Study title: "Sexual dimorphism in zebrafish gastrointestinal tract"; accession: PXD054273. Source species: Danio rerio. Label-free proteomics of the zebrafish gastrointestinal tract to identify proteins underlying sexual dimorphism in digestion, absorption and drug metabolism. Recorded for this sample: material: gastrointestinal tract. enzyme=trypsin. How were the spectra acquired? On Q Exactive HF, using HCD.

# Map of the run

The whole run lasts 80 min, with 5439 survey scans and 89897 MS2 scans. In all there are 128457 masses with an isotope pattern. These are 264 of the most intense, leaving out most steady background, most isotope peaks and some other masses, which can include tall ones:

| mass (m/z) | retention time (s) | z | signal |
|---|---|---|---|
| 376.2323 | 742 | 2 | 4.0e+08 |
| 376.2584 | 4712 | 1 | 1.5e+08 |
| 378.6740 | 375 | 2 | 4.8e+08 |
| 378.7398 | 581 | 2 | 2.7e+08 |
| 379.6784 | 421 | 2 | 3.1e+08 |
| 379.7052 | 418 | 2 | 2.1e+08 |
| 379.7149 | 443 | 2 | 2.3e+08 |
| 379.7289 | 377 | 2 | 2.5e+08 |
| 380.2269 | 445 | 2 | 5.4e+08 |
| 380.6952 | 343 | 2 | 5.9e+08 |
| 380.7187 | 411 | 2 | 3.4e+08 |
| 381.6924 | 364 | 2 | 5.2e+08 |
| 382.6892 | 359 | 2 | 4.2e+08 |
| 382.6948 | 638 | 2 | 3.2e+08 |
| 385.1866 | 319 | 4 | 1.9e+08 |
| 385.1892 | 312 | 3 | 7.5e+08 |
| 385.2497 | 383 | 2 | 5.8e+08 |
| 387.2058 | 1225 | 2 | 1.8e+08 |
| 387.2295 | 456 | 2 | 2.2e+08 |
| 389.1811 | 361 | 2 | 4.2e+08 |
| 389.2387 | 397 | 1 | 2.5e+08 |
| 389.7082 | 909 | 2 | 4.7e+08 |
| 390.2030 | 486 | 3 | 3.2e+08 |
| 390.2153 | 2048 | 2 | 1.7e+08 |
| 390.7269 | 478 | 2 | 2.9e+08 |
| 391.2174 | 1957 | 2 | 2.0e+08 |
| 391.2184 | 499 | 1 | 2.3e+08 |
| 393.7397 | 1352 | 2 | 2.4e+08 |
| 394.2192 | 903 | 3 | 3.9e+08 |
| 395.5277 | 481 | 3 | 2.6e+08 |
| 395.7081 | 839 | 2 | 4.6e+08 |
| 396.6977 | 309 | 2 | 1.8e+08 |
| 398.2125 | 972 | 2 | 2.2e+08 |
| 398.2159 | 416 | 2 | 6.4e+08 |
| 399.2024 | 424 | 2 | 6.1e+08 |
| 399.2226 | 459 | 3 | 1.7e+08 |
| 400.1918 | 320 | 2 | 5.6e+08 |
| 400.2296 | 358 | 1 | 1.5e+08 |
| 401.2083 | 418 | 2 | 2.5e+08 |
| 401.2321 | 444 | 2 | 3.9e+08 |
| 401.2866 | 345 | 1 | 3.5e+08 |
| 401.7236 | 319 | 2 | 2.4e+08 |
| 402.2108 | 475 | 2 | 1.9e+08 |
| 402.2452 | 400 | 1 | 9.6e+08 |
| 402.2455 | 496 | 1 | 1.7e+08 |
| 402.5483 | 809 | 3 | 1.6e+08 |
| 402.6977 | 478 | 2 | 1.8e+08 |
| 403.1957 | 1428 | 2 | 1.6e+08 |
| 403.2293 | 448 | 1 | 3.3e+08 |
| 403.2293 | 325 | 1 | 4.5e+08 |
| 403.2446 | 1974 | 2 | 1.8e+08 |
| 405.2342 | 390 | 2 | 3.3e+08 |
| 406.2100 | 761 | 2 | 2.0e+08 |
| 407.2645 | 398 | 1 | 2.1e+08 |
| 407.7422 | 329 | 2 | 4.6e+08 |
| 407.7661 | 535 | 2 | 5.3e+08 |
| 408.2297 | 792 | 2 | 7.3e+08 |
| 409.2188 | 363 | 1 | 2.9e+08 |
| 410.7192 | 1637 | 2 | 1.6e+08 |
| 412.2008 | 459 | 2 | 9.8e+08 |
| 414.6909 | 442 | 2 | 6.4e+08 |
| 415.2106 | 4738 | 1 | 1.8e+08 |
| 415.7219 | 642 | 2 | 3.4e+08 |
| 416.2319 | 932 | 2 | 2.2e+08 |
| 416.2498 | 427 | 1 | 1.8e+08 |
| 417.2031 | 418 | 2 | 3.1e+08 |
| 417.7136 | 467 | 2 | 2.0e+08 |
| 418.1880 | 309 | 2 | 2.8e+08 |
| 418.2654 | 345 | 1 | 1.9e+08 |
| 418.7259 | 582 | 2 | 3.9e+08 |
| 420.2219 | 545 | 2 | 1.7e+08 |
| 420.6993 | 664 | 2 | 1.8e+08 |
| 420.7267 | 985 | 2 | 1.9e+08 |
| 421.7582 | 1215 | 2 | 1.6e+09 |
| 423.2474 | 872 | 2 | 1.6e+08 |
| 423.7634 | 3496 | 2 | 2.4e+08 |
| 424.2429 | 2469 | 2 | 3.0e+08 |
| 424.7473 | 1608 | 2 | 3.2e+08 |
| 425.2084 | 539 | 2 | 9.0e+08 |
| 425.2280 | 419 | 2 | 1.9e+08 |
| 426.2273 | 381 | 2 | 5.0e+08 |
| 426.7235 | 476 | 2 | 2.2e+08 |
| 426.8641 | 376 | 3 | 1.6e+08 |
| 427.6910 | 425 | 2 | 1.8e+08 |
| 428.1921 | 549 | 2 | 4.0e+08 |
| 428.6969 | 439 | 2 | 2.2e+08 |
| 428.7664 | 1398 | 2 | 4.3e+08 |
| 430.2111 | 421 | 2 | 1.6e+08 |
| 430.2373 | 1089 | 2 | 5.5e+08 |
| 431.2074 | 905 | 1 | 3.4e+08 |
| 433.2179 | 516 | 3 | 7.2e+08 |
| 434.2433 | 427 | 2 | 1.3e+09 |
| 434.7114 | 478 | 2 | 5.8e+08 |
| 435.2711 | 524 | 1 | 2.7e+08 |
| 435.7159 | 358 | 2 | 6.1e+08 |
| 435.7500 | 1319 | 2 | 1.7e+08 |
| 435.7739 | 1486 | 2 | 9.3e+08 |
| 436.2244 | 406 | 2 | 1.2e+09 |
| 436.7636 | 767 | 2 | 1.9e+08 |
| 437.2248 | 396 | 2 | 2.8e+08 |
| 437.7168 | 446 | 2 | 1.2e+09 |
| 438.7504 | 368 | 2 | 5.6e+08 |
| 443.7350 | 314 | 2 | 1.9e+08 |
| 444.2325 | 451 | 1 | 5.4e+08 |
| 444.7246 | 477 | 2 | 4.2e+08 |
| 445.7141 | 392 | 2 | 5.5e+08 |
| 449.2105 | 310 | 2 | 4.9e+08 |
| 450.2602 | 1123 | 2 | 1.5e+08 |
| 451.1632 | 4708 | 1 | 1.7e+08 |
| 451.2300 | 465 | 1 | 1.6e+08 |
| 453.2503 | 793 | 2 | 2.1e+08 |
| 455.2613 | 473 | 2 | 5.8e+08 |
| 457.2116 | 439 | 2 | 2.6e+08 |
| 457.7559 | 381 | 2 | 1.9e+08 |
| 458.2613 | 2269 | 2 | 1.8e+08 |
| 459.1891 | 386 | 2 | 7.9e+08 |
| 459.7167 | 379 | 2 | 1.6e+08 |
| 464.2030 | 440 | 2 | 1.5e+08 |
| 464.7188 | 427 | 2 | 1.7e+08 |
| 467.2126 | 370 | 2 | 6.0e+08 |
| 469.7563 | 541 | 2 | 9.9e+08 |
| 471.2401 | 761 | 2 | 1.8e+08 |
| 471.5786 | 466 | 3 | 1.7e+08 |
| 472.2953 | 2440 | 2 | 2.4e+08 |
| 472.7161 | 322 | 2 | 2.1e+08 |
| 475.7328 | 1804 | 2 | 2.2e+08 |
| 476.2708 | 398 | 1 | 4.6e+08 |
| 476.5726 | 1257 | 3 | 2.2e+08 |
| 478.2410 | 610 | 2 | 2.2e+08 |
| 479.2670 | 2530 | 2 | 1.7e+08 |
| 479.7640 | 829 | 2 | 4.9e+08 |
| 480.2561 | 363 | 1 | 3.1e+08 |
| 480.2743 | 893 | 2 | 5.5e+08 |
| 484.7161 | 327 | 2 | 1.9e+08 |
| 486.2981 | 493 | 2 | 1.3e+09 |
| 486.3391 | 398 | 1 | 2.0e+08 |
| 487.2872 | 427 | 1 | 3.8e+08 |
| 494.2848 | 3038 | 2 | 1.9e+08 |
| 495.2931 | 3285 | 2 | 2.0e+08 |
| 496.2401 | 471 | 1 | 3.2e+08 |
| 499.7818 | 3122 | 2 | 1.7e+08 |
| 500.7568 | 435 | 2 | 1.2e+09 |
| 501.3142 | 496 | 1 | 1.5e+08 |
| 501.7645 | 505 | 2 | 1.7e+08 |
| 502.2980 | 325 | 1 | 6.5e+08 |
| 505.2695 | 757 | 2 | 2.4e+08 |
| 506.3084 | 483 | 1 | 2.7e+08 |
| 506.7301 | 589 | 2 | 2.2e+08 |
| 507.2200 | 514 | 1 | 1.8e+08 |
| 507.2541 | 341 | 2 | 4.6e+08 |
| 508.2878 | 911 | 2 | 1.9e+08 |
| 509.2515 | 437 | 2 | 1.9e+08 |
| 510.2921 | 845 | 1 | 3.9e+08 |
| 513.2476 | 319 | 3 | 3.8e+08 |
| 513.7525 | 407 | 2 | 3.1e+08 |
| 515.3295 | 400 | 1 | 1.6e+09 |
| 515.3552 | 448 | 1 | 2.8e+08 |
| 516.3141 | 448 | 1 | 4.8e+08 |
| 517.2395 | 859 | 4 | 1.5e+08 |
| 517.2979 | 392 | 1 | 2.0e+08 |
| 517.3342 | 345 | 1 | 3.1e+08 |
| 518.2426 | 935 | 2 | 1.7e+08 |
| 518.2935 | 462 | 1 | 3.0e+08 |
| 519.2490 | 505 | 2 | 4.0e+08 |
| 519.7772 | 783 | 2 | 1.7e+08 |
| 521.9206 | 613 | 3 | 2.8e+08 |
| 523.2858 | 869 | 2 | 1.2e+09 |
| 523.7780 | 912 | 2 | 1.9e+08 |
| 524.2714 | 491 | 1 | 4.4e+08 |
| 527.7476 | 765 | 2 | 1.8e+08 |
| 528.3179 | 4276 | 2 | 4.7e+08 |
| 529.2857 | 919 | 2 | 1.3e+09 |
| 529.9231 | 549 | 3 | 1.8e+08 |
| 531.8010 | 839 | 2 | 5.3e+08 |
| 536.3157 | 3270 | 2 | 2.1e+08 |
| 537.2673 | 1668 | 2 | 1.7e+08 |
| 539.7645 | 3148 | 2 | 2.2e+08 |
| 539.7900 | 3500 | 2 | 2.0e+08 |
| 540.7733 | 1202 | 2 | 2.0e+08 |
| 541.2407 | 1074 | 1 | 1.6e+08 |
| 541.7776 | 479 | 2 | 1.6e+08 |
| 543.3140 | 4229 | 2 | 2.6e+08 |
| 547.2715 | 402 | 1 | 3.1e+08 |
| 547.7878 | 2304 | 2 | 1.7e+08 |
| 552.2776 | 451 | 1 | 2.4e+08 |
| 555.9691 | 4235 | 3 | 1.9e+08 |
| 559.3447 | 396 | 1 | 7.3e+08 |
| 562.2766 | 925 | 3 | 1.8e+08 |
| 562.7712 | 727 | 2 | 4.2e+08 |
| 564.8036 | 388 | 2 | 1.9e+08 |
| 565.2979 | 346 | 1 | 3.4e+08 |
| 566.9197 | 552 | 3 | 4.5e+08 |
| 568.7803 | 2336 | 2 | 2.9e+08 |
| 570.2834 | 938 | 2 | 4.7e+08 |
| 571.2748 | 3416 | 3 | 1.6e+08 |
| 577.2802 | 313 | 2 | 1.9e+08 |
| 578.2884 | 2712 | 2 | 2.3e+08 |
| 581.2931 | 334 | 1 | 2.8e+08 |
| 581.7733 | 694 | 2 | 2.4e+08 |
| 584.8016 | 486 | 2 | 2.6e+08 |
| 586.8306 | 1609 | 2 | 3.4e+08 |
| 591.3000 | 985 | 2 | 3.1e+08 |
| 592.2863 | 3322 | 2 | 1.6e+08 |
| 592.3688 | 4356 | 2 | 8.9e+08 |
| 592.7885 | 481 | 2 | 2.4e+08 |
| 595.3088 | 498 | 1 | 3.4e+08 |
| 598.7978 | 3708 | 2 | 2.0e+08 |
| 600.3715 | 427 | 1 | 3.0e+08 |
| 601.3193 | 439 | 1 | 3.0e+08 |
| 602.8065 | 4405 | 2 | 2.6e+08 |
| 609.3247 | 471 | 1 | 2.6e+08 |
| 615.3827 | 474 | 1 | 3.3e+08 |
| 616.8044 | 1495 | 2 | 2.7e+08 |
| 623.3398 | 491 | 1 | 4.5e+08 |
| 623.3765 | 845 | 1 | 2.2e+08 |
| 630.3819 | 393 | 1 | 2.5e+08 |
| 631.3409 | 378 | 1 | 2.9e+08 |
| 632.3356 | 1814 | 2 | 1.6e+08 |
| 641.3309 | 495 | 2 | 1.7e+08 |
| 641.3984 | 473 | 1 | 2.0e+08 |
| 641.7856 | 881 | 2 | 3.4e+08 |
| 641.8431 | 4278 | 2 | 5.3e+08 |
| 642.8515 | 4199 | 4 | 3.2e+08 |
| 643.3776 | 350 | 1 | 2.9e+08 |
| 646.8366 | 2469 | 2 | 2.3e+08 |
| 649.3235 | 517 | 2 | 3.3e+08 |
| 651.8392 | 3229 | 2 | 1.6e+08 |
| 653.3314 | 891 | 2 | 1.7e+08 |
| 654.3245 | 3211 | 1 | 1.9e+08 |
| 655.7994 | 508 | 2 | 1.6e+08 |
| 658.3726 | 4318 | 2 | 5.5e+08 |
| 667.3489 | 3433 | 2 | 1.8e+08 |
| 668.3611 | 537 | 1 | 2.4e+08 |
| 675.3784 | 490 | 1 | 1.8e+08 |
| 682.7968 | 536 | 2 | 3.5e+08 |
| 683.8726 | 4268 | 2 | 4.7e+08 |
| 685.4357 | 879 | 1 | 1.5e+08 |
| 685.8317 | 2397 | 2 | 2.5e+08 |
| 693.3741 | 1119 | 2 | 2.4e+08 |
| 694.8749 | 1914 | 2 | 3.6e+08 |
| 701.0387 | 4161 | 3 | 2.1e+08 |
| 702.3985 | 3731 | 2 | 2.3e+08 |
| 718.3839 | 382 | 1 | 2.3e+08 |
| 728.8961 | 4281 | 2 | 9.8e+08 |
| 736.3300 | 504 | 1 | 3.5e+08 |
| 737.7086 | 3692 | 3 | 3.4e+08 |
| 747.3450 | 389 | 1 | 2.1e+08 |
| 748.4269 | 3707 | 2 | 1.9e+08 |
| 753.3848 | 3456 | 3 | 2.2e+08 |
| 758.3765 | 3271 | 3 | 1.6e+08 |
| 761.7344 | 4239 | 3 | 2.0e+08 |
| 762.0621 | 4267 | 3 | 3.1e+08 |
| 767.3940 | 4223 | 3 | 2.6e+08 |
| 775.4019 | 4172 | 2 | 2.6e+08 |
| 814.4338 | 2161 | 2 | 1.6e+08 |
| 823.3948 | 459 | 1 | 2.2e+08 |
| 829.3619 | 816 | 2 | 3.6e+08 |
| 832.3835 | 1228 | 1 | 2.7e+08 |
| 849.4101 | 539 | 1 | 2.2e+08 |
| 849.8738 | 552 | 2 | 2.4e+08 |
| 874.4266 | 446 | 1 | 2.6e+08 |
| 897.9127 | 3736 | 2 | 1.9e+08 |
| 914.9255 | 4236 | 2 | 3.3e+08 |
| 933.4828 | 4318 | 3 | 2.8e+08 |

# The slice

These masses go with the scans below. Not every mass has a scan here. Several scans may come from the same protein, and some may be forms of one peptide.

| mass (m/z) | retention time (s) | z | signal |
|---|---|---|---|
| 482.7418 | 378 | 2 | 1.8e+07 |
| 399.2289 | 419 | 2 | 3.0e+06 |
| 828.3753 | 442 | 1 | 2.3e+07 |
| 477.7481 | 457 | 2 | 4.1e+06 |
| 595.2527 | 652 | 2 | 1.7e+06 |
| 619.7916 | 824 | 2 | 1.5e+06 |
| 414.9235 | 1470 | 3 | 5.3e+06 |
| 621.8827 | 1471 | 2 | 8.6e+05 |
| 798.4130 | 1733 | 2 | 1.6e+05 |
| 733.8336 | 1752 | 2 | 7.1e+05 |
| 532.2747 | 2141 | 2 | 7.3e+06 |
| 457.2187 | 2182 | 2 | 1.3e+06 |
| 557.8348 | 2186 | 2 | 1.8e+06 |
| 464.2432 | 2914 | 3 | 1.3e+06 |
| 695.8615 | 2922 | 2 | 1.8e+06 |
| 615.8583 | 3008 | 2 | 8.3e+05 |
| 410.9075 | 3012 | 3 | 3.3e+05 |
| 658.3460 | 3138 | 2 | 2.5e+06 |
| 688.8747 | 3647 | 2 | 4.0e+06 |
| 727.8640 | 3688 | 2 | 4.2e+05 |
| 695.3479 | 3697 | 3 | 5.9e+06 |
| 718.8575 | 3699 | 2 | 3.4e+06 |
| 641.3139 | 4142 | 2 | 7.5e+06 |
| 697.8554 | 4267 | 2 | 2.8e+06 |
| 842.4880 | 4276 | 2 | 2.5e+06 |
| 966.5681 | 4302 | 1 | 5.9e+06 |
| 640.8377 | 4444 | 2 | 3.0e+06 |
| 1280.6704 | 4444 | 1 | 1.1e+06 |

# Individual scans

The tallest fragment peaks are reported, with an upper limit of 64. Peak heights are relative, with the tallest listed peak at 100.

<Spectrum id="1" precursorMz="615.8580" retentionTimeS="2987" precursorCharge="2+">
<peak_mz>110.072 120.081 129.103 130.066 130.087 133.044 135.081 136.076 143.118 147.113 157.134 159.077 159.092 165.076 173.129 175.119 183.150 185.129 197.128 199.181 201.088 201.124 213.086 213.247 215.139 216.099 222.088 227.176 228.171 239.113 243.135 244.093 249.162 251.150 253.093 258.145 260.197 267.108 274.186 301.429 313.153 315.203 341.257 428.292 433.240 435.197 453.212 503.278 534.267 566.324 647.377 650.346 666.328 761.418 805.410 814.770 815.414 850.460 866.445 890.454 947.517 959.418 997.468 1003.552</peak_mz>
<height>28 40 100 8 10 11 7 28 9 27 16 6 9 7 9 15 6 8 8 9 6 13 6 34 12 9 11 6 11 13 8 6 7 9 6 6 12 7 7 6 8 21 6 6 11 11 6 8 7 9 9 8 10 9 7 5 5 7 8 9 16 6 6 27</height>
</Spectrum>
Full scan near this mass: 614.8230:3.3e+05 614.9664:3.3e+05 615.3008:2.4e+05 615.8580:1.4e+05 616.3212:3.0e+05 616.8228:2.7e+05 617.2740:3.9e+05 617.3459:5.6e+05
Sequences that fit:
#1 VKLEGFELPAK (confidence 99%)
Protein: EH domain-containing protein 1a isoform X1 (ehd1a, A0AC58H618)
Annotated peaks: y1 = 147.113 | y3 = 315.203 | y4 = 428.292 | y7 = 761.418 | y8 = 890.454 | y9 = 1003.552 | y10++ = 566.324 | b2 = 228.171 | b3 = 341.257 | y1-H2O = 129.103 | y1-NH3 = 130.087 | y2-NH3 = 201.124 | immonium F = 120.081

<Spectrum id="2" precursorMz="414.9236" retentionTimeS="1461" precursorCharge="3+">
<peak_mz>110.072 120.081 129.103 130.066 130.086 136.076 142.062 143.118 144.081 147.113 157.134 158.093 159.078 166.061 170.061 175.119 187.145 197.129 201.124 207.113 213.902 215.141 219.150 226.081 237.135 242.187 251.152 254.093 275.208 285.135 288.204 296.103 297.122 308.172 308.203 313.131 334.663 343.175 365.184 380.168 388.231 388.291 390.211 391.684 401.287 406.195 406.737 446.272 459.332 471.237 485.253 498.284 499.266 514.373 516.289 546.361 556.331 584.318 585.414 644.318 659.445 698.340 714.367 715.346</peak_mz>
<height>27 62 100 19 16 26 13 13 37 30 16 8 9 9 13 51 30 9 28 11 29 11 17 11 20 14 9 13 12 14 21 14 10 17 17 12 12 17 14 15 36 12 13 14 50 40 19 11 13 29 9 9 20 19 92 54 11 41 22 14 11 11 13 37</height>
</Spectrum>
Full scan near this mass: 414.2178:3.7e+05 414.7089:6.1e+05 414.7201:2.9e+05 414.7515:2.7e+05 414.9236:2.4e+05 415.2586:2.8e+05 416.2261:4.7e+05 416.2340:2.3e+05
Sequences that fit:
#1 VHAYIISALKK (confidence 99%)
Protein: EH domain-containing protein 1a isoform X1 (ehd1a, A0AC58H618)
Annotated peaks: y1 = 147.113 | y2 = 275.208 | y3 = 388.291 | y4 = 459.332 | y5 = 546.361 | y6 = 659.445 | b2 = 237.135 | b3 = 308.172 | b4 = 471.237 | b5 = 584.318 | y1-H2O = 129.103 | y1-NH3 = 130.086 | HAYI internal = 485.253 | immonium H = 110.072 | immonium Y = 136.076

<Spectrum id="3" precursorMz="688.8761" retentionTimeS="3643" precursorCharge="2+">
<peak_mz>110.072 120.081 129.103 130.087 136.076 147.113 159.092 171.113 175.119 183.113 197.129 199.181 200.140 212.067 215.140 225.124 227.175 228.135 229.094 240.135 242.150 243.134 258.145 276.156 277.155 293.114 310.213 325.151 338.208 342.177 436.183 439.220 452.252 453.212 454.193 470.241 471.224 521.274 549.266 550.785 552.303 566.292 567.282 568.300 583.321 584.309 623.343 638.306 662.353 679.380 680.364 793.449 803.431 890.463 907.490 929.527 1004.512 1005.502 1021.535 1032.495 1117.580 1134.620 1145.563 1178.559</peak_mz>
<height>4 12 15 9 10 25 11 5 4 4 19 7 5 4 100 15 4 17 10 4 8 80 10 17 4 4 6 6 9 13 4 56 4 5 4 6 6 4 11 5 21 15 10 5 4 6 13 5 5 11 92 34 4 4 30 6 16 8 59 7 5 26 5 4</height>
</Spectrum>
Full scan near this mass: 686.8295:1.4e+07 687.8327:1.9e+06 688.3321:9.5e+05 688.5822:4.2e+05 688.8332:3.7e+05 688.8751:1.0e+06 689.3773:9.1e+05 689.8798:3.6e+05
Sequences that fit:
#1 ELINNLGAIYEK (confidence 99%)
Protein: EH domain-containing protein 1a isoform X1 (ehd1a, A0AC58H618)
Annotated peaks: y1 = 147.113 | y2 = 276.156 | y3 = 439.220 | y4 = 552.303 | y5 = 623.343 | y6 = 680.364 | y7 = 793.449 | y8 = 907.490 | y9 = 1021.535 | y10 = 1134.620 | b2 = 243.134 | b5 = 584.309 | y1-H2O = 129.103 | y1-NH3 = 130.087 | y2-H2O = 258.145 | y6-H2O = 662.353 | y8-NH3 = 890.463 | y9-NH3 = 1004.512 | b2-H2O = 225.124 | b3-H2O = 338.208 | b4-H2O = 452.252 | b5-H2O = 566.292 | b5-NH3 = 567.282 | b6-H2O = 679.380 | a2 = 215.140 | LG internal = 171.113 | LI-CO internal = 199.181 | IN-CO internal = 200.140 | LI internal = 227.175 | IN internal = 228.135 | NN internal = 229.094 | LGA internal = 242.150 | IY internal = 277.155 | YE internal = 293.114 | INN internal = 342.177 | immonium Y = 136.076

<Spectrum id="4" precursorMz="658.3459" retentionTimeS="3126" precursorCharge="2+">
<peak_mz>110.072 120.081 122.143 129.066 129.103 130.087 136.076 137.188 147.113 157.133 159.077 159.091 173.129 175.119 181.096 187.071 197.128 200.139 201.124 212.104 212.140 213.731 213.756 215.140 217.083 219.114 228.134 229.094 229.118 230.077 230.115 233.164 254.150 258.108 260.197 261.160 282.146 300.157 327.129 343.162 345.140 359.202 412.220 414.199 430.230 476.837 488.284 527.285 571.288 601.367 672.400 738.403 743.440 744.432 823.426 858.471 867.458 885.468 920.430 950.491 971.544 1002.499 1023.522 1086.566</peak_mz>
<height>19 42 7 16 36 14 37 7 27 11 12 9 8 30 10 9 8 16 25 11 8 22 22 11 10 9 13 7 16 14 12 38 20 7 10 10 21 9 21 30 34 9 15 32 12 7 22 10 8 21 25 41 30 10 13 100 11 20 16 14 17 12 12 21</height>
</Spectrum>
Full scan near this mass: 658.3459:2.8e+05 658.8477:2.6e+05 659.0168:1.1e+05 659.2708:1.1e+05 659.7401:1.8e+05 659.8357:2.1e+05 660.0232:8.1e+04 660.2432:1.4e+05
Sequences that fit:
#1 AGTDIDAAINNLK (confidence 99%)
Protein: Uncharacterized protein LOC101886059 (si:ch211-271e10.2, A0A8M1P9Z6)
Annotated peaks: y1 = 147.113 | y2 = 260.197 | y4 = 488.284 | y5 = 601.367 | y6 = 672.400 | y7 = 743.440 | y8 = 858.471 | y9 = 971.544 | y10 = 1086.566 | b2 = 129.066 | b3 = 230.115 | b4 = 345.140 | y1-H2O = 129.103 | y1-NH3 = 130.087 | b3-H2O = 212.104 | b4-H2O = 327.129 | DAA internal = 258.108 | IDA internal = 300.157

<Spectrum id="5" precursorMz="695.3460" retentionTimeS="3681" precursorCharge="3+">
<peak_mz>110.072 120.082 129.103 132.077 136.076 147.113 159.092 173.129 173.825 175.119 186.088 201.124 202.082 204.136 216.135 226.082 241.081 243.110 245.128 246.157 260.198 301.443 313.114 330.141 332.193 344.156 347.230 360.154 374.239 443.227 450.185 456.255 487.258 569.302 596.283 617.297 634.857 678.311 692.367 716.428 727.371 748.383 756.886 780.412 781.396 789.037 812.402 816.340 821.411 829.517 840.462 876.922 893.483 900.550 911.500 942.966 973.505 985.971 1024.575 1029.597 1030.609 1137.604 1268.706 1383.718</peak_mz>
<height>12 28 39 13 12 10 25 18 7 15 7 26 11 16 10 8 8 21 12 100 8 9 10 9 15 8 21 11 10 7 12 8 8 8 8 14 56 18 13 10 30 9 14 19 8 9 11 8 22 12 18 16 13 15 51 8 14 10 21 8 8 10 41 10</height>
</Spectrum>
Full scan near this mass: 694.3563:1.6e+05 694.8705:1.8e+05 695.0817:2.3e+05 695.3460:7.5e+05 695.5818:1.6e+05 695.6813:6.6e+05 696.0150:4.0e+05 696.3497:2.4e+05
Sequences that fit: unassigned
Several fragments fit a peptide of similar m/z: SSNAEAIQTIAVGK, charge 2, m/z 694.87; its peaks: y1 = 147.113 | y2 = 204.136 | b4 = 360.154 | y4 = 374.239 | y7 = 716.428 | y8 = 829.517 | y9 = 900.550 | y10 = 1029.597

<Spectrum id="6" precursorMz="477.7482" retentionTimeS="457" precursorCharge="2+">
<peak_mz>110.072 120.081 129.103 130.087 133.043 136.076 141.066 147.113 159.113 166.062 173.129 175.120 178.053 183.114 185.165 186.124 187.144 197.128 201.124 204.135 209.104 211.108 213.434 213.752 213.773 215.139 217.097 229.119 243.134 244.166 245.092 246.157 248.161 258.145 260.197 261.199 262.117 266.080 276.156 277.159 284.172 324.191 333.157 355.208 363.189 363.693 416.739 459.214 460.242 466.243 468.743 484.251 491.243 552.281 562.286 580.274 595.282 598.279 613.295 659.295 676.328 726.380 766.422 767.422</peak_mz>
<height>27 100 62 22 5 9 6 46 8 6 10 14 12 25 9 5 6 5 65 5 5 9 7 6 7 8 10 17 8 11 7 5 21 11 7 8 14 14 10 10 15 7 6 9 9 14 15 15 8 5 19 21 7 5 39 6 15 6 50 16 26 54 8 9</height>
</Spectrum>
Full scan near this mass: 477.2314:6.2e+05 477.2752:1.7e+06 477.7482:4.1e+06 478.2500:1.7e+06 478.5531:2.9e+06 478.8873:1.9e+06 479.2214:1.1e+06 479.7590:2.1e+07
Sequences that fit:
#1 EVIEEAHK (confidence 99%)
Protein: Ethanolamine-phosphate phospho-lyase (etnppl, Q7SY54)
Annotated peaks: y1 = 147.113 | y2 = 284.172 | y3 = 355.208 | y4 = 484.251 | y5 = 613.295 | y6 = 726.380 | y6++ = 363.693 | b2 = 229.119 | y1-H2O = 129.103 | y1-NH3 = 130.087 | y4-H2O = 466.243 | y5-H2O = 595.282 | b2-H2O = 211.108 | b3-H2O = 324.191 | a2 = 201.124 | prec-H2O++ = 468.743 | immonium H = 110.072

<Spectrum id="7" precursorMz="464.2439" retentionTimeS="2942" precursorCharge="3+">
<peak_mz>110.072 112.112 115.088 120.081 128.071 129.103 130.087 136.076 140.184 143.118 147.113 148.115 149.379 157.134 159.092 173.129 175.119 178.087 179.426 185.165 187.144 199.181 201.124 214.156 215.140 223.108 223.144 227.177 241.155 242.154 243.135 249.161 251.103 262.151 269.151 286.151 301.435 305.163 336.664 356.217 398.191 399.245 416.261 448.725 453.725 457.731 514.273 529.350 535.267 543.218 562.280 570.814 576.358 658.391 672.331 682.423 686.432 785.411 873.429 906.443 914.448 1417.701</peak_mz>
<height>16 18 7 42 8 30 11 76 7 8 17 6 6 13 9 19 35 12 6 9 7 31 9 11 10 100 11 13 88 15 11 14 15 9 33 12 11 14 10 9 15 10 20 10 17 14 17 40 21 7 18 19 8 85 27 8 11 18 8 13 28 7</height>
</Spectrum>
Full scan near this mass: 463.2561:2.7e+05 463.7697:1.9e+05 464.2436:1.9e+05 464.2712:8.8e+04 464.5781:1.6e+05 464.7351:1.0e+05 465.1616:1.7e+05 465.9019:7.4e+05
Sequences that fit:
#1 SYLIEIHC(+57.02)ISR (confidence 99%)
Protein: Caveolin (cav1, Q6YLH9)
Annotated peaks: y1 = 175.119 | y2 = 262.151 | y4 = 535.267 | y5 = 672.331 | y5++ = 336.664 | y6 = 785.411 | y7 = 914.448 | y7++ = 457.731 | y8++ = 514.273 | y9++ = 570.814 | b2 = 251.103 | y7-H2O++ = 448.725 | a2 = 223.108 | LIE internal = 356.217 | immonium H = 110.072 | immonium Y = 136.076

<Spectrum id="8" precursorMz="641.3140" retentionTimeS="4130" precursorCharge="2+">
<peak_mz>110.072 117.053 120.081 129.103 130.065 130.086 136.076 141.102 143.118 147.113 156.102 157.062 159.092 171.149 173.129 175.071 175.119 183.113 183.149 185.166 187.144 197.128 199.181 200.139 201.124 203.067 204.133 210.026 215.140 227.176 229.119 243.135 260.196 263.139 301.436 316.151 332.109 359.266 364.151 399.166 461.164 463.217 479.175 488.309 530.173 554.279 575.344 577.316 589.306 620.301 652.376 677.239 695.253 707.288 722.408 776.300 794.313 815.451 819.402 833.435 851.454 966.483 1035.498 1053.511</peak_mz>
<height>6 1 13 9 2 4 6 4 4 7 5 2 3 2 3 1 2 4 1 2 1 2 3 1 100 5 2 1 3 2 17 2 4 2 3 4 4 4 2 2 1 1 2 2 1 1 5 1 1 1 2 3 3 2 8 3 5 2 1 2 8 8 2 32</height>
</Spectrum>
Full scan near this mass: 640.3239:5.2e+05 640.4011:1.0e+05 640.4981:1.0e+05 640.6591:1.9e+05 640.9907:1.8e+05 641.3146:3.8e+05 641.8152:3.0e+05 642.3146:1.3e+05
Sequences that fit:
#1 DISDEFSEVIK (confidence 99%)
Protein: EH domain-containing protein 1a isoform X1 (ehd1a, A0AC58H618)
Annotated peaks: y1 = 147.113 | y2 = 260.196 | y3 = 359.266 | y4 = 488.309 | y5 = 575.344 | y6 = 722.408 | y7 = 851.454 | y8 = 966.483 | y9 = 1053.511 | b2 = 229.119 | b3 = 316.151 | b6 = 707.288 | b7 = 794.313 | y1-H2O = 129.103 | y1-NH3 = 130.086 | y7-H2O = 833.435 | y9-H2O = 1035.498 | b7-H2O = 776.300 | a2 = 201.124 | SD-CO internal = 175.071 | SD internal = 203.067 | SDE internal = 332.109 | EFS internal = 364.151 | FSEV internal = 463.217 | SDEF internal = 479.175 | immonium F = 120.081

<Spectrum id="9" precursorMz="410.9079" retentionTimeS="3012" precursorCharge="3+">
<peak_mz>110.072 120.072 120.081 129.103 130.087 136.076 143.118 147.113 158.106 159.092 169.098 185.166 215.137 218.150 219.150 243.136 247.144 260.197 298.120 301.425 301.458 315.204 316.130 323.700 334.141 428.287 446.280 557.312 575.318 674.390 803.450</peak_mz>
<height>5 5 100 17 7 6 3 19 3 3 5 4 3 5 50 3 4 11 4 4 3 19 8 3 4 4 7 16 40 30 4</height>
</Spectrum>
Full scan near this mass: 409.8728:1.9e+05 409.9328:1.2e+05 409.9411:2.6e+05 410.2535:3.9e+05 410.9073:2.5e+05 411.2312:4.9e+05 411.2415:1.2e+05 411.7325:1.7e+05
The same neutral mass as scan 1, in a different charge state and at about the same time. Shared peaks include scan 1's y1, y3 and y4.
Sequences that fit:
#1 VKLEGFELPAK (confidence 99%)
Protein: EH domain-containing protein 1a isoform X1 (ehd1a, A0AC58H618)
Annotated peaks: y1 = 147.113 | y2 = 218.150 | y3 = 315.204 | y3++ = 158.106 | y4 = 428.287 | b6 = 674.390 | y1-H2O = 129.103 | y1-NH3 = 130.087 | PA internal = 169.098 | LE internal = 243.136 | EGF-H2O internal = 316.130 | EGF internal = 334.141 | immonium F = 120.081

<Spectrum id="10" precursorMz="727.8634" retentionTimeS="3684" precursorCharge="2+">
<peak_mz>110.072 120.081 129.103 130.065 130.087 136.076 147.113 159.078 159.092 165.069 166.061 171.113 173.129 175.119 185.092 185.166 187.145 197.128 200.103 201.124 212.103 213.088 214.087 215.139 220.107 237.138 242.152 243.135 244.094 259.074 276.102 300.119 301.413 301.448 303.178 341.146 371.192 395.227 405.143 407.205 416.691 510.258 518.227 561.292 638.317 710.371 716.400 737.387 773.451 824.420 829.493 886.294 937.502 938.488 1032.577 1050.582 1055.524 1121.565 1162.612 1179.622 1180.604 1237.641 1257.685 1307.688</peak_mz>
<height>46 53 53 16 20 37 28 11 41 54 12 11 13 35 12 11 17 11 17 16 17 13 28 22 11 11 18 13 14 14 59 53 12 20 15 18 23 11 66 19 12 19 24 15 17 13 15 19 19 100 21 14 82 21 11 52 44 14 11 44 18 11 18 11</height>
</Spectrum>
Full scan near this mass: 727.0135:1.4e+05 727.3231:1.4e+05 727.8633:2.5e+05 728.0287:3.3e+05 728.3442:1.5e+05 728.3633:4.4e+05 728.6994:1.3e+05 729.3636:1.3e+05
Sequences that fit:
#1 M(+15.99)QELLSVQDFTK (confidence 99%)
Protein: EH domain-containing protein 1a isoform X1 (ehd1a, A0AC58H618)
Annotated peaks: y1 = 147.113 | y3 = 395.227 | y4 = 510.258 | y5 = 638.317 | y6 = 737.387 | y7 = 824.420 | y8 = 937.502 | y9 = 1050.582 | y10 = 1179.622 | y11 = 1307.688 | b2 = 276.102 | b3 = 405.143 | b4 = 518.227 | y1-H2O = 129.103 | y1-NH3 = 130.087 | y9-H2O = 1032.577 | y10-NH3 = 1162.612 | b2-CH4SO = 212.103 | b2-NH3 = 259.074 | b3-CH4SO = 341.146 | LS-CO internal = 173.129 | LS internal = 201.124 | EL-CO internal = 215.139 | EL internal = 243.135 | QD internal = 244.094 | QEL internal = 371.192 | immonium F = 120.081

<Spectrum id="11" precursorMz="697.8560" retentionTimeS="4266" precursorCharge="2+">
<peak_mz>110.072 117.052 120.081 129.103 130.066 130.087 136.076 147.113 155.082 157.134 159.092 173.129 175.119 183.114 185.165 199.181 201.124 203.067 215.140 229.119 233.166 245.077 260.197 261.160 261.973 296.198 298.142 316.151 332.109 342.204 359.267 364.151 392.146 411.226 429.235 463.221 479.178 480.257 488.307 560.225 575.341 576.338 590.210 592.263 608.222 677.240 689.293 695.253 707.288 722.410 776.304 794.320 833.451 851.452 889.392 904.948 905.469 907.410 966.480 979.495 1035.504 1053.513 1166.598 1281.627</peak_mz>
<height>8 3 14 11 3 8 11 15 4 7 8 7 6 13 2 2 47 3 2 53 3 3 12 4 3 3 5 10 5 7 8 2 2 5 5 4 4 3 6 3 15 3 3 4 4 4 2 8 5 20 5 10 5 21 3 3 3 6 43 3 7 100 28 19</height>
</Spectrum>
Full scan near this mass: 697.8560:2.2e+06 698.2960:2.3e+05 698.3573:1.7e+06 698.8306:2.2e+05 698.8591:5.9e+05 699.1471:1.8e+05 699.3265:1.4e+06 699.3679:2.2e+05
Relative to scan 8, this peptide measures about 113.08 Da heavier. The peaks in common include scan 8's y2, y3, y4, y5, y6, y7, y8 and y9. Shifted by that mass: scan 8's b2 to 342.204 (b3 here), b3 to 429.235 (b4 here), b7 to 907.410 (b8 here).
Sequences that fit:
#1 LDISDEFSEVIK (confidence 99%)
Protein: EH domain-containing protein 1a isoform X1 (ehd1a, A0AC58H618)
Annotated peaks: y1 = 147.113 | y2 = 260.197 | y3 = 359.267 | y4 = 488.307 | y5 = 575.341 | y6 = 722.410 | y7 = 851.452 | y8 = 966.480 | y9 = 1053.513 | y10 = 1166.598 | y11 = 1281.627 | b2 = 229.119 | b3 = 342.204 | b4 = 429.235 | b8 = 907.410 | y1-H2O = 129.103 | y1-NH3 = 130.087 | y9-H2O = 1035.504 | b4-H2O = 411.226 | b8-H2O = 889.392 | a2 = 201.124 | SD internal = 203.067 | DE internal = 245.077 | DIS-H2O internal = 298.142 | DIS internal = 316.151 | SDE internal = 332.109 | EFS internal = 364.151 | DEF internal = 392.146 | FSEV internal = 463.221 | SDEF internal = 479.178 | immonium F = 120.081

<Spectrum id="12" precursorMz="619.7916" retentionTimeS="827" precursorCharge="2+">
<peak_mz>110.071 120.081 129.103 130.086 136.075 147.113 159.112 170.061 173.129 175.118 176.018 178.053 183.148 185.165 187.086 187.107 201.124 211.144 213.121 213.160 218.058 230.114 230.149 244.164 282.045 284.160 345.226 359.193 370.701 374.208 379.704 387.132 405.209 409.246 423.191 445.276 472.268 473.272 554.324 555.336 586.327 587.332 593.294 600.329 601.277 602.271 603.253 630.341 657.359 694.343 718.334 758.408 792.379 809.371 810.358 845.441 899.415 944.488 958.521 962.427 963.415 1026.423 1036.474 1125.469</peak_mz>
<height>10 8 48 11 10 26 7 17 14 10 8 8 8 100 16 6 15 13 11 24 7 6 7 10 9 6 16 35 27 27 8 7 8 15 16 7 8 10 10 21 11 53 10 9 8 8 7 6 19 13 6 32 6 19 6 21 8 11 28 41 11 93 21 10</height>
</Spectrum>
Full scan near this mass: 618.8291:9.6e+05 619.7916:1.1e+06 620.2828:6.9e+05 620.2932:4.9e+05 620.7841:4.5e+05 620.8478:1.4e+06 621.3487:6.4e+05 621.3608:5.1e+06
Sequences that fit:
#1 IVGC(+57.02)DTGIM(+15.99)EK (confidence 99%)
Protein: Si:dkey-31f5.1 (slc26a3.2, Q1RLN9)
Annotated peaks: y1 = 147.113 | y3 = 423.191 | y5 = 593.294 | y6 = 694.343 | y7 = 809.371 | y9 = 1026.423 | b2 = 213.160 | b9 = 963.415 | y1-H2O = 129.103 | y1-NH3 = 130.086 | y3-CH4SO = 359.193 | y9-CH4SO = 962.427 | a2 = 185.165

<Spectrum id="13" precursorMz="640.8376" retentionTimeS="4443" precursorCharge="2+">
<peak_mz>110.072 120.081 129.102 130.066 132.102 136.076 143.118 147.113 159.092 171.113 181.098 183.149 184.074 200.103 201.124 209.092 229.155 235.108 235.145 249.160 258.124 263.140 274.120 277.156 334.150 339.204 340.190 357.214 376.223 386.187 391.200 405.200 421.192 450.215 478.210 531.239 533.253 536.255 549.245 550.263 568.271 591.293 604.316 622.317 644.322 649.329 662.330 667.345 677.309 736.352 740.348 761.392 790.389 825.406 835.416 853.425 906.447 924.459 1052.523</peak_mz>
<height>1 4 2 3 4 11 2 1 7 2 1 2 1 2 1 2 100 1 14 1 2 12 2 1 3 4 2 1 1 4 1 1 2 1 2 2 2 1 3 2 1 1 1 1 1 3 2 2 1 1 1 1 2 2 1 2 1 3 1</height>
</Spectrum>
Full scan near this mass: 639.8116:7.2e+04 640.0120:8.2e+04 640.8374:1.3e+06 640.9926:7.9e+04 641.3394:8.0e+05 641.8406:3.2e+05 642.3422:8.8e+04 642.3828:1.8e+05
Sequences that fit:
#1 VYIGSFWAQPL (confidence 99%)
Protein: EH domain-containing protein 1a isoform X1 (ehd1a, A0AC58H618)
Annotated peaks: y1 = 132.102 | y2 = 229.155 | y3 = 357.214 | y6 = 761.392 | b2 = 263.140 | b3 = 376.223 | b6 = 667.345 | b7 = 853.425 | b8 = 924.459 | b9 = 1052.523 | y3-H2O = 339.204 | y3-NH3 = 340.190 | b6-H2O = 649.329 | b7-H2O = 835.416 | b8-H2O = 906.447 | a2 = 235.145 | IG-CO internal = 143.118 | IG internal = 171.113 | AQ internal = 200.103 | SF internal = 235.108 | YI-CO internal = 249.160 | WA internal = 258.124 | YI internal = 277.156 | GSFW internal = 478.210 | FWAQ internal = 533.253 | immonium F = 120.081 | immonium Y = 136.076 | immonium W = 159.092

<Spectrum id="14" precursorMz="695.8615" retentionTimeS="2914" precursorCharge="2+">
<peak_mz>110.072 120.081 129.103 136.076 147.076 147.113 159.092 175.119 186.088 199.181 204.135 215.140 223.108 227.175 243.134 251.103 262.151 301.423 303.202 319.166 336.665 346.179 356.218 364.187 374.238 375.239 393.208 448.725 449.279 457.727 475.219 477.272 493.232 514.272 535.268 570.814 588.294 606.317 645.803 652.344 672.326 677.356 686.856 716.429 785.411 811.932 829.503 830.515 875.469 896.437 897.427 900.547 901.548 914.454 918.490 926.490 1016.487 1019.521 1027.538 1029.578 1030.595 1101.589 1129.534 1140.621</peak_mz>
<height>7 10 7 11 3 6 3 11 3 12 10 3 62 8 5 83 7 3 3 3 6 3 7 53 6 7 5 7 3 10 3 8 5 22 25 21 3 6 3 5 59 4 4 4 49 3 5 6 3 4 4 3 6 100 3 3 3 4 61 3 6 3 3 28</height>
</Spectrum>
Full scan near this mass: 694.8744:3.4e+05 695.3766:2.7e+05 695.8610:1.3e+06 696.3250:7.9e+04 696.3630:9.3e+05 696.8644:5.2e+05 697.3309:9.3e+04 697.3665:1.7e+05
Same neutral mass as scan 7, in a different charge state and at about the same time. Shared peaks include scan 7's y4, y5, y5++, y6, y7, y7++, y8++ and y9++.
Sequences that fit:
#1 SYLIEIHC(+57.02)ISR (confidence 99%)
Protein: Caveolin (cav1, Q6YLH9)
Annotated peaks: y1 = 175.119 | y2 = 262.151 | y3 = 375.239 | y4 = 535.268 | y5 = 672.326 | y5++ = 336.665 | y6 = 785.411 | y6++ = 393.208 | y7 = 914.454 | y7++ = 457.727 | y8 = 1027.538 | y8++ = 514.272 | y9 = 1140.621 | y9++ = 570.814 | y10++ = 652.344 | b2 = 251.103 | b3 = 364.187 | b4 = 477.272 | b5 = 606.317 | b8 = 1016.487 | y7-H2O = 896.437 | y7-NH3 = 897.427 | y7-H2O++ = 448.725 | b3-H2O = 346.179 | a2 = 223.108 | a4 = 449.279 | prec-H2O++ = 686.856 | LI-CO internal = 199.181 | IE-CO internal = 215.140 | LI internal = 227.175 | IE internal = 243.134 | LIE internal = 356.218 | immonium H = 110.072 | immonium Y = 136.076
Probable co-eluting peptide: SSNAEAIQTIAVGK, charge 2, m/z 694.87; its peaks: y1 = 147.113 | y2 = 204.135 | y3 = 303.202 | y4 = 374.238 | y7 = 716.429 | y9 = 900.547

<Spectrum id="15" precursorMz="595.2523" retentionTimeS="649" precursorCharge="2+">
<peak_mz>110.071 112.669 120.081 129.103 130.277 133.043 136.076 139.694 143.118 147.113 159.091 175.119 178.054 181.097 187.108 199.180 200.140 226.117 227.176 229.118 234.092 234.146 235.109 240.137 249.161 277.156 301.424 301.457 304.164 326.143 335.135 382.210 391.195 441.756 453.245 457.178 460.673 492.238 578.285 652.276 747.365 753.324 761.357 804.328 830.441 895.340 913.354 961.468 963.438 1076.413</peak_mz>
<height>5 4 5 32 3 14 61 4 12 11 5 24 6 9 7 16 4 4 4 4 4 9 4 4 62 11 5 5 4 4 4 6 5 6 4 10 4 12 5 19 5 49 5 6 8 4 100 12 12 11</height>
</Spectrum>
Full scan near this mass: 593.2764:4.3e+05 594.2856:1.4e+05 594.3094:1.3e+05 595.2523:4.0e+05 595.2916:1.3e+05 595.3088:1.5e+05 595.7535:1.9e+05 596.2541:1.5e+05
Sequences that fit:
#1 LYC(+57.02)TC(+57.02)TSER (confidence 99%)
Protein: Si:dkey-31f5.1 (slc26a3.2, Q1RLN9)
Annotated peaks: y1 = 175.119 | y2 = 304.164 | y3 = 391.195 | y4 = 492.238 | y5 = 652.276 | y6 = 753.324 | y7 = 913.354 | y7++ = 457.178 | y8 = 1076.413 | b2 = 277.156 | y7-H2O = 895.340 | a2 = 249.161 | immonium C(cam) = 133.043 | immonium Y = 136.076

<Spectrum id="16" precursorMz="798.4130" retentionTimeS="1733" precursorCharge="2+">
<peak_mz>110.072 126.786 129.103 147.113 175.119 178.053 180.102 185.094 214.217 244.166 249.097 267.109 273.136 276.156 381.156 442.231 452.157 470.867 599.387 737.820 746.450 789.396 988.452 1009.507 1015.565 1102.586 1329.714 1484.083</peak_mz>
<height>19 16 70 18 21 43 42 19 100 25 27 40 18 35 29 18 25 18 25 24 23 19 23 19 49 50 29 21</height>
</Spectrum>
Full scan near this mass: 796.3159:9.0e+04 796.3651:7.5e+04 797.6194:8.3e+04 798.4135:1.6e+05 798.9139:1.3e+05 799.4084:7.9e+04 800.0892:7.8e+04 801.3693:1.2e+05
Sequences that fit:
#1 EHNISPGDFPNLKK (confidence 99%)
Protein: EH domain-containing protein 1a isoform X1 (ehd1a, A0AC58H618)
Annotated peaks: y1 = 147.113 | y5 = 599.387 | y6 = 746.450 | y9 = 1015.565 | y10 = 1102.586 | y12 = 1329.714 | b2 = 267.109 | b3 = 381.156 | y1-H2O = 129.103 | b2-H2O = 249.097 | prec-H2O++ = 789.396 | immonium H = 110.072

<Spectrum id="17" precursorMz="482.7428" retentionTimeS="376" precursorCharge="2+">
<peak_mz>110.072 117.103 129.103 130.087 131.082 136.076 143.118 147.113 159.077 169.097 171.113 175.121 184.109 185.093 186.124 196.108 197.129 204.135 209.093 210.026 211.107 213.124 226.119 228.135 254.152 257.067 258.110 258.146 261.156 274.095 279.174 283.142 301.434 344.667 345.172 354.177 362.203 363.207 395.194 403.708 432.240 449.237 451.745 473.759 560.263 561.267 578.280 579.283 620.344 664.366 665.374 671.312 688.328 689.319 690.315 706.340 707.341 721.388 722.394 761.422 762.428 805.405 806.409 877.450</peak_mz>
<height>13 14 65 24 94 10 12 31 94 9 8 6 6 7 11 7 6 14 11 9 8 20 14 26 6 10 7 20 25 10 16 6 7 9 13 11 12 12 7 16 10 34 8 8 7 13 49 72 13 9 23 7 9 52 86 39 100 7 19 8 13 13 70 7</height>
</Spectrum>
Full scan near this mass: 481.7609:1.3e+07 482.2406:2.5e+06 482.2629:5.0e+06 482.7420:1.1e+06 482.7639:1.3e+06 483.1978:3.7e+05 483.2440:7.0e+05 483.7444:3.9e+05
Sequences that fit:
#1 SAVQESTGGK with an M+1 precursor (confidence 99%)
Protein: Si:dkey-31f5.1 (slc26a3.2, Q1RLN9)
Annotated peaks: y1 = 147.113 | y2 = 204.135 | y3 = 261.156 | y4 = 362.203 | y5 = 449.237 | y6 = 578.280 | y7 = 706.340 | y8 = 805.405 | b2 = 159.077 | b3 = 258.146 | y1-H2O = 129.103 | y1-NH3 = 130.087 | y2-H2O = 186.124 | y6-H2O = 560.263 | y7-H2O = 688.328 | y7-H2O++ = 344.667 | a2 = 131.082 | y7-H2O++ M+1 = 345.172 | y6-H2O M+1 = 561.267 | y6 M+1 = 579.283 | y7 M+1 = 707.341 | y8 M+1 = 806.409

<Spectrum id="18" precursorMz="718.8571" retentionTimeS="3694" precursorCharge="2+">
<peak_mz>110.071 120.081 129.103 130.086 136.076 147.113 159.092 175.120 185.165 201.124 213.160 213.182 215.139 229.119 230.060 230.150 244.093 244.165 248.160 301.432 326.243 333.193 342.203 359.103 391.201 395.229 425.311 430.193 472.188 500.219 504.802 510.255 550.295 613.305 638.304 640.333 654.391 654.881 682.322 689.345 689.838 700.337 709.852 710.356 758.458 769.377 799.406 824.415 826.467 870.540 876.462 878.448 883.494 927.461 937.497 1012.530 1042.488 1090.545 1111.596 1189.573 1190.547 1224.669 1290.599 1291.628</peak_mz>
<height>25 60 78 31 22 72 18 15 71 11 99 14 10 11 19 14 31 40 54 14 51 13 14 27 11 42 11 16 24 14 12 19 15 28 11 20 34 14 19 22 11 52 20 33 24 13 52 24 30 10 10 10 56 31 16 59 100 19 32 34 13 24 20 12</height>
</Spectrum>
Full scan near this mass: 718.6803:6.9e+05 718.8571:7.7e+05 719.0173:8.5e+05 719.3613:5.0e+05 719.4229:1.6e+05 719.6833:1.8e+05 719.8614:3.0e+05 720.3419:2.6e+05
Compared with scan 10, the neutral mass is about 18.01 Da lighter. Recurring here: that scan's y1, y3, y4, y7 and y8. Moved by the same mass: that scan's b4 to 500.219.
Sequences that fit:
#1 M(+15.99)QE(-18.01)LLSVQDFTK (confidence 85%)
Protein: EH domain-containing protein 1a isoform X1 (ehd1a, A0AC58H618)
Annotated peaks: y1 = 147.113 | y2 = 248.160 | y3 = 395.229 | y4 = 510.255 | y7 = 824.415 | y8 = 937.497 | b4 = 500.219 | b5 = 613.305 | b6 = 700.337 | b7 = 799.406 | b8 = 927.461 | b9 = 1042.488 | b10 = 1189.573 | b11 = 1290.599 | y1-H2O = 129.103 | y1-NH3 = 130.086 | y2-H2O = 230.150 | b6-H2O = 682.322 | prec-H2O++ = 709.852 | prec-NH3++ = 710.356 | LS internal = 201.124 | QD internal = 244.093 | SVQD internal = 430.193 | immonium F = 120.081

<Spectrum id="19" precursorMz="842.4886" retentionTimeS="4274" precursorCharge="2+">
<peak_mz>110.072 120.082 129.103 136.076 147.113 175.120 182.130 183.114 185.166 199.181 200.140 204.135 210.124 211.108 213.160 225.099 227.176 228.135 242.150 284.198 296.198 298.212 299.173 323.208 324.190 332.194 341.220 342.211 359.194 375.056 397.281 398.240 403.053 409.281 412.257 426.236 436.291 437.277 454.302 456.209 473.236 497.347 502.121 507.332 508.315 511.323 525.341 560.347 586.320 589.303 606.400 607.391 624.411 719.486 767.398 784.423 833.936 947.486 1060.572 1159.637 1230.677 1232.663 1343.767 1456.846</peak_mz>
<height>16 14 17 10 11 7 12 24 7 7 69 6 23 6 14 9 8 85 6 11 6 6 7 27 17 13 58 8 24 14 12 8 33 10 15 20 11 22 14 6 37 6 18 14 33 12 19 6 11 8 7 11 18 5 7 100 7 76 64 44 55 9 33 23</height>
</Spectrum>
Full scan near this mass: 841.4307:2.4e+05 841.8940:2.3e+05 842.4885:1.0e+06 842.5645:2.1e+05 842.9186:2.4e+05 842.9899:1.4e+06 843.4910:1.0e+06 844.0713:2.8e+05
Sequences that fit:
#1 QVIIAVLYPTINPDK (confidence 99%)
Protein: Uncharacterized protein LOC101886059 (si:ch211-271e10.2, A0A8M1P9Z6)
Annotated peaks: y1 = 147.113 | y3 = 359.194 | y4 = 473.236 | y5 = 586.320 | y7 = 784.423 | y8 = 947.486 | y9 = 1060.572 | y10 = 1159.637 | y11 = 1230.677 | y12 = 1343.767 | y13 = 1456.846 | b2 = 228.135 | b3 = 341.220 | b4 = 454.302 | b5 = 525.341 | b6 = 624.411 | y1-H2O = 129.103 | y4-NH3 = 456.209 | y7-NH3 = 767.398 | b2-H2O = 210.124 | b2-NH3 = 211.108 | b3-H2O = 323.208 | b3-NH3 = 324.190 | b4-H2O = 436.291 | b4-NH3 = 437.277 | b5-H2O = 507.332 | b5-NH3 = 508.315 | b6-H2O = 606.400 | b7-H2O = 719.486 | a2 = 200.140 | a5 = 497.347 | VI-CO internal = 185.166 | II-CO internal = 199.181 | VI internal = 213.160 | II internal = 227.176 | IAV internal = 284.198 | IIA internal = 298.212 | VIIA internal = 397.281 | PTIN internal = 426.236 | immonium Y = 136.076

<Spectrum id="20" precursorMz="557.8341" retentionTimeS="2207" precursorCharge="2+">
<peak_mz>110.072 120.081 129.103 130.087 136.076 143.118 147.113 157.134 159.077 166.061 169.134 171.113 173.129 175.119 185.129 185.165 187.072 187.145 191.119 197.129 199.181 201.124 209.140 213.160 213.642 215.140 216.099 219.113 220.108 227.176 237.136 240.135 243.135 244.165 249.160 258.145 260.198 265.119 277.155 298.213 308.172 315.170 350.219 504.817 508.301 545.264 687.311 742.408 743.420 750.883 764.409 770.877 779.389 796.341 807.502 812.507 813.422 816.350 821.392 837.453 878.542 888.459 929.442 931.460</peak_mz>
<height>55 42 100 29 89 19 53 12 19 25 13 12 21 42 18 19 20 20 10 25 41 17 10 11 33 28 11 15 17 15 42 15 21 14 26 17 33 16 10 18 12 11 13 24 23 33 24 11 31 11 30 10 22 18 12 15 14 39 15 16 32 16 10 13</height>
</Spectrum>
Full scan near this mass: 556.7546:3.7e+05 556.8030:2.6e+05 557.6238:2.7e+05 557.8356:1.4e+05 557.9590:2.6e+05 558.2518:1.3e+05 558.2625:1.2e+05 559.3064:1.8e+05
Relative to scan 2, this peptide measures about 128.10 Da lighter. The peaks in common include scan 2's b2, b3 and y1. Moved by the same mass: that scan's y3 to 260.198 (y2 here).
Sequences that fit:
#1 VHAYIISALK (confidence 98%)
Protein: EH domain-containing protein 1a isoform X1 (ehd1a, A0AC58H618)
Annotated peaks: y1 = 147.113 | y2 = 260.198 | y7 = 807.502 | y8 = 878.542 | y9++ = 508.301 | b2 = 237.136 | b3 = 308.172 | y1-H2O = 129.103 | y1-NH3 = 130.087 | b8-H2O = 837.453 | a2 = 209.140 | immonium H = 110.072 | immonium Y = 136.076

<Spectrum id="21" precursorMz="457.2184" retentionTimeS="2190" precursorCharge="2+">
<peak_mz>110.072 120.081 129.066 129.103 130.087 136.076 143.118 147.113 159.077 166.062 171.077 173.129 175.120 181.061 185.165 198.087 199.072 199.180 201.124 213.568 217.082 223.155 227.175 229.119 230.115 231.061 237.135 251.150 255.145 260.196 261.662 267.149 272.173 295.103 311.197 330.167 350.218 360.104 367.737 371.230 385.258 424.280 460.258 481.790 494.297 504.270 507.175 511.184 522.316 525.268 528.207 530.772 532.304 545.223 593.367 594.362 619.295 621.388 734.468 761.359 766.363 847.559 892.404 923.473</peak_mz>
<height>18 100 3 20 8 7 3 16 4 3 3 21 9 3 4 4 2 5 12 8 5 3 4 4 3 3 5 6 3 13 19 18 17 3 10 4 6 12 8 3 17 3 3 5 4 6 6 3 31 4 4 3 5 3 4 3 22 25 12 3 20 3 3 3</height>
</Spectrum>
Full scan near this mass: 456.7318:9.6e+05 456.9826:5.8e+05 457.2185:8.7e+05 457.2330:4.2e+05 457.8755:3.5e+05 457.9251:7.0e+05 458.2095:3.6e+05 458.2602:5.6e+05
Sequences that fit:
#1 FFDDEIK (confidence 98%)
Protein: Si:dkey-31f5.1 (slc26a3.2, Q1RLN9)
Annotated peaks: y1 = 147.113 | y2 = 260.196 | y4 = 504.270 | y5 = 619.295 | y6 = 766.363 | y1-H2O = 129.103 | y1-NH3 = 130.087 | y3-H2O = 371.230 | a2 = 267.149 | DDE internal = 360.104 | FDDE internal = 507.175 | immonium F = 120.081

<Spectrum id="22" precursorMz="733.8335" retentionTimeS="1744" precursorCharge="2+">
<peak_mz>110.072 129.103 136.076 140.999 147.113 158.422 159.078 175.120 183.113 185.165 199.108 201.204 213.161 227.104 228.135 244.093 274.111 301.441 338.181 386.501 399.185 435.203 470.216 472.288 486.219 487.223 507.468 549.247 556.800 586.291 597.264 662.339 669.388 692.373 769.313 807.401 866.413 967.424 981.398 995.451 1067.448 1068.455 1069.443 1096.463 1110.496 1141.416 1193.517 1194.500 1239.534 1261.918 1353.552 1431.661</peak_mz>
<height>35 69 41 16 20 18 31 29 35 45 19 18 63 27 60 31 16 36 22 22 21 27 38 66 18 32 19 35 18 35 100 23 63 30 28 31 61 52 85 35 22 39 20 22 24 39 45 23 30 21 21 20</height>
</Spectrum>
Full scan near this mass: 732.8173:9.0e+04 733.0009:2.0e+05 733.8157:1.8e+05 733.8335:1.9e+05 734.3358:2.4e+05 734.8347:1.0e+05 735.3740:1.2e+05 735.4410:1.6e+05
Sequences that fit:
#1 LNEDEGFINC(+57.02)QK (confidence 99%)
Protein: Uncharacterized protein LOC101886059 (si:ch211-271e10.2, A0A8M1P9Z6)
Annotated peaks: y1 = 147.113 | y3 = 435.203 | y4 = 549.247 | y5 = 662.339 | y7 = 866.413 | y8 = 995.451 | y9 = 1110.496 | y10 = 1239.534 | y11 = 1353.552 | b2 = 228.135 | y1-H2O = 129.103

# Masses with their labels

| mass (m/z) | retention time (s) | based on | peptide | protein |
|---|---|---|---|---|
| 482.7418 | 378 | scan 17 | SAVQESTGGK with an M+1 precursor | slc26a3.2 |
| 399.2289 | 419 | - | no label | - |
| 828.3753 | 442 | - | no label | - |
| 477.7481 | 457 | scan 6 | EVIEEAHK | etnppl |
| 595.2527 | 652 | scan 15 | LYC(+57.02)TC(+57.02)TSER | slc26a3.2 |
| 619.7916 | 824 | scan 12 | IVGC(+57.02)DTGIM(+15.99)EK | slc26a3.2 |
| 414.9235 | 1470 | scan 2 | VHAYIISALKK | ehd1a |
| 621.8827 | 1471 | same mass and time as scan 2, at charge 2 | VHAYIISALKK | ehd1a |
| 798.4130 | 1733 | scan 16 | EHNISPGDFPNLKK | ehd1a |
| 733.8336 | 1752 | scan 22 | LNEDEGFINC(+57.02)QK | si:ch211-271e10.2 |
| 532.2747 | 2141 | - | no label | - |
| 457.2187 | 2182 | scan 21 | FFDDEIK | slc26a3.2 |
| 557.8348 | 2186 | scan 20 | VHAYIISALK | ehd1a |
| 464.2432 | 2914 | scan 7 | SYLIEIHC(+57.02)ISR | cav1 |
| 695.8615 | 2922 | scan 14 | SYLIEIHC(+57.02)ISR | cav1 |
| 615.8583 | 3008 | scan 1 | VKLEGFELPAK | ehd1a |
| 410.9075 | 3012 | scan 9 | VKLEGFELPAK | ehd1a |
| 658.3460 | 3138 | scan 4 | AGTDIDAAINNLK | si:ch211-271e10.2 |
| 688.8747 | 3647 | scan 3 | ELINNLGAIYEK | ehd1a |
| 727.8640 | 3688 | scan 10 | M(+15.99)QELLSVQDFTK | ehd1a |
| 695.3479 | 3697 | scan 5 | no label | - |
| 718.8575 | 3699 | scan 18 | M(+15.99)QE(-18.01)LLSVQDFTK | ehd1a |
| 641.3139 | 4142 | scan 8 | DISDEFSEVIK | ehd1a |
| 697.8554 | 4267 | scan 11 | LDISDEFSEVIK | ehd1a |
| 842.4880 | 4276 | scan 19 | QVIIAVLYPTINPDK | si:ch211-271e10.2 |
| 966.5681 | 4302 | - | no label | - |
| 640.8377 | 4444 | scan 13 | VYIGSFWAQPL | ehd1a |
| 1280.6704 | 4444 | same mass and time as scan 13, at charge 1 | VYIGSFWAQPL | ehd1a |

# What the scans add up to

- Scans 1, 2, 3, 8, 9, 10, 11, 13, 16, 18 and 20: 9 peptides of EH domain-containing protein 1a isoform X1 (ehd1a, A0AC58H618). These scans cover residues 192-203, 250-260, 304-314, 328-339, 343-368 and 508-518 of its 533 residues.
- Scans 4, 19 and 22: 3 peptides of Uncharacterized protein LOC101886059 (si:ch211-271e10.2, A0A8M1P9Z6). These scans cover residues 46-58, 65-79 and 100-111 of its 155 residues.
- Scans 12, 15, 17 and 21: 4 peptides of Si:dkey-31f5.1 (slc26a3.2, Q1RLN9). These scans cover residues 41-49, 391-400, 672-682 and 688-694 of its 762 residues.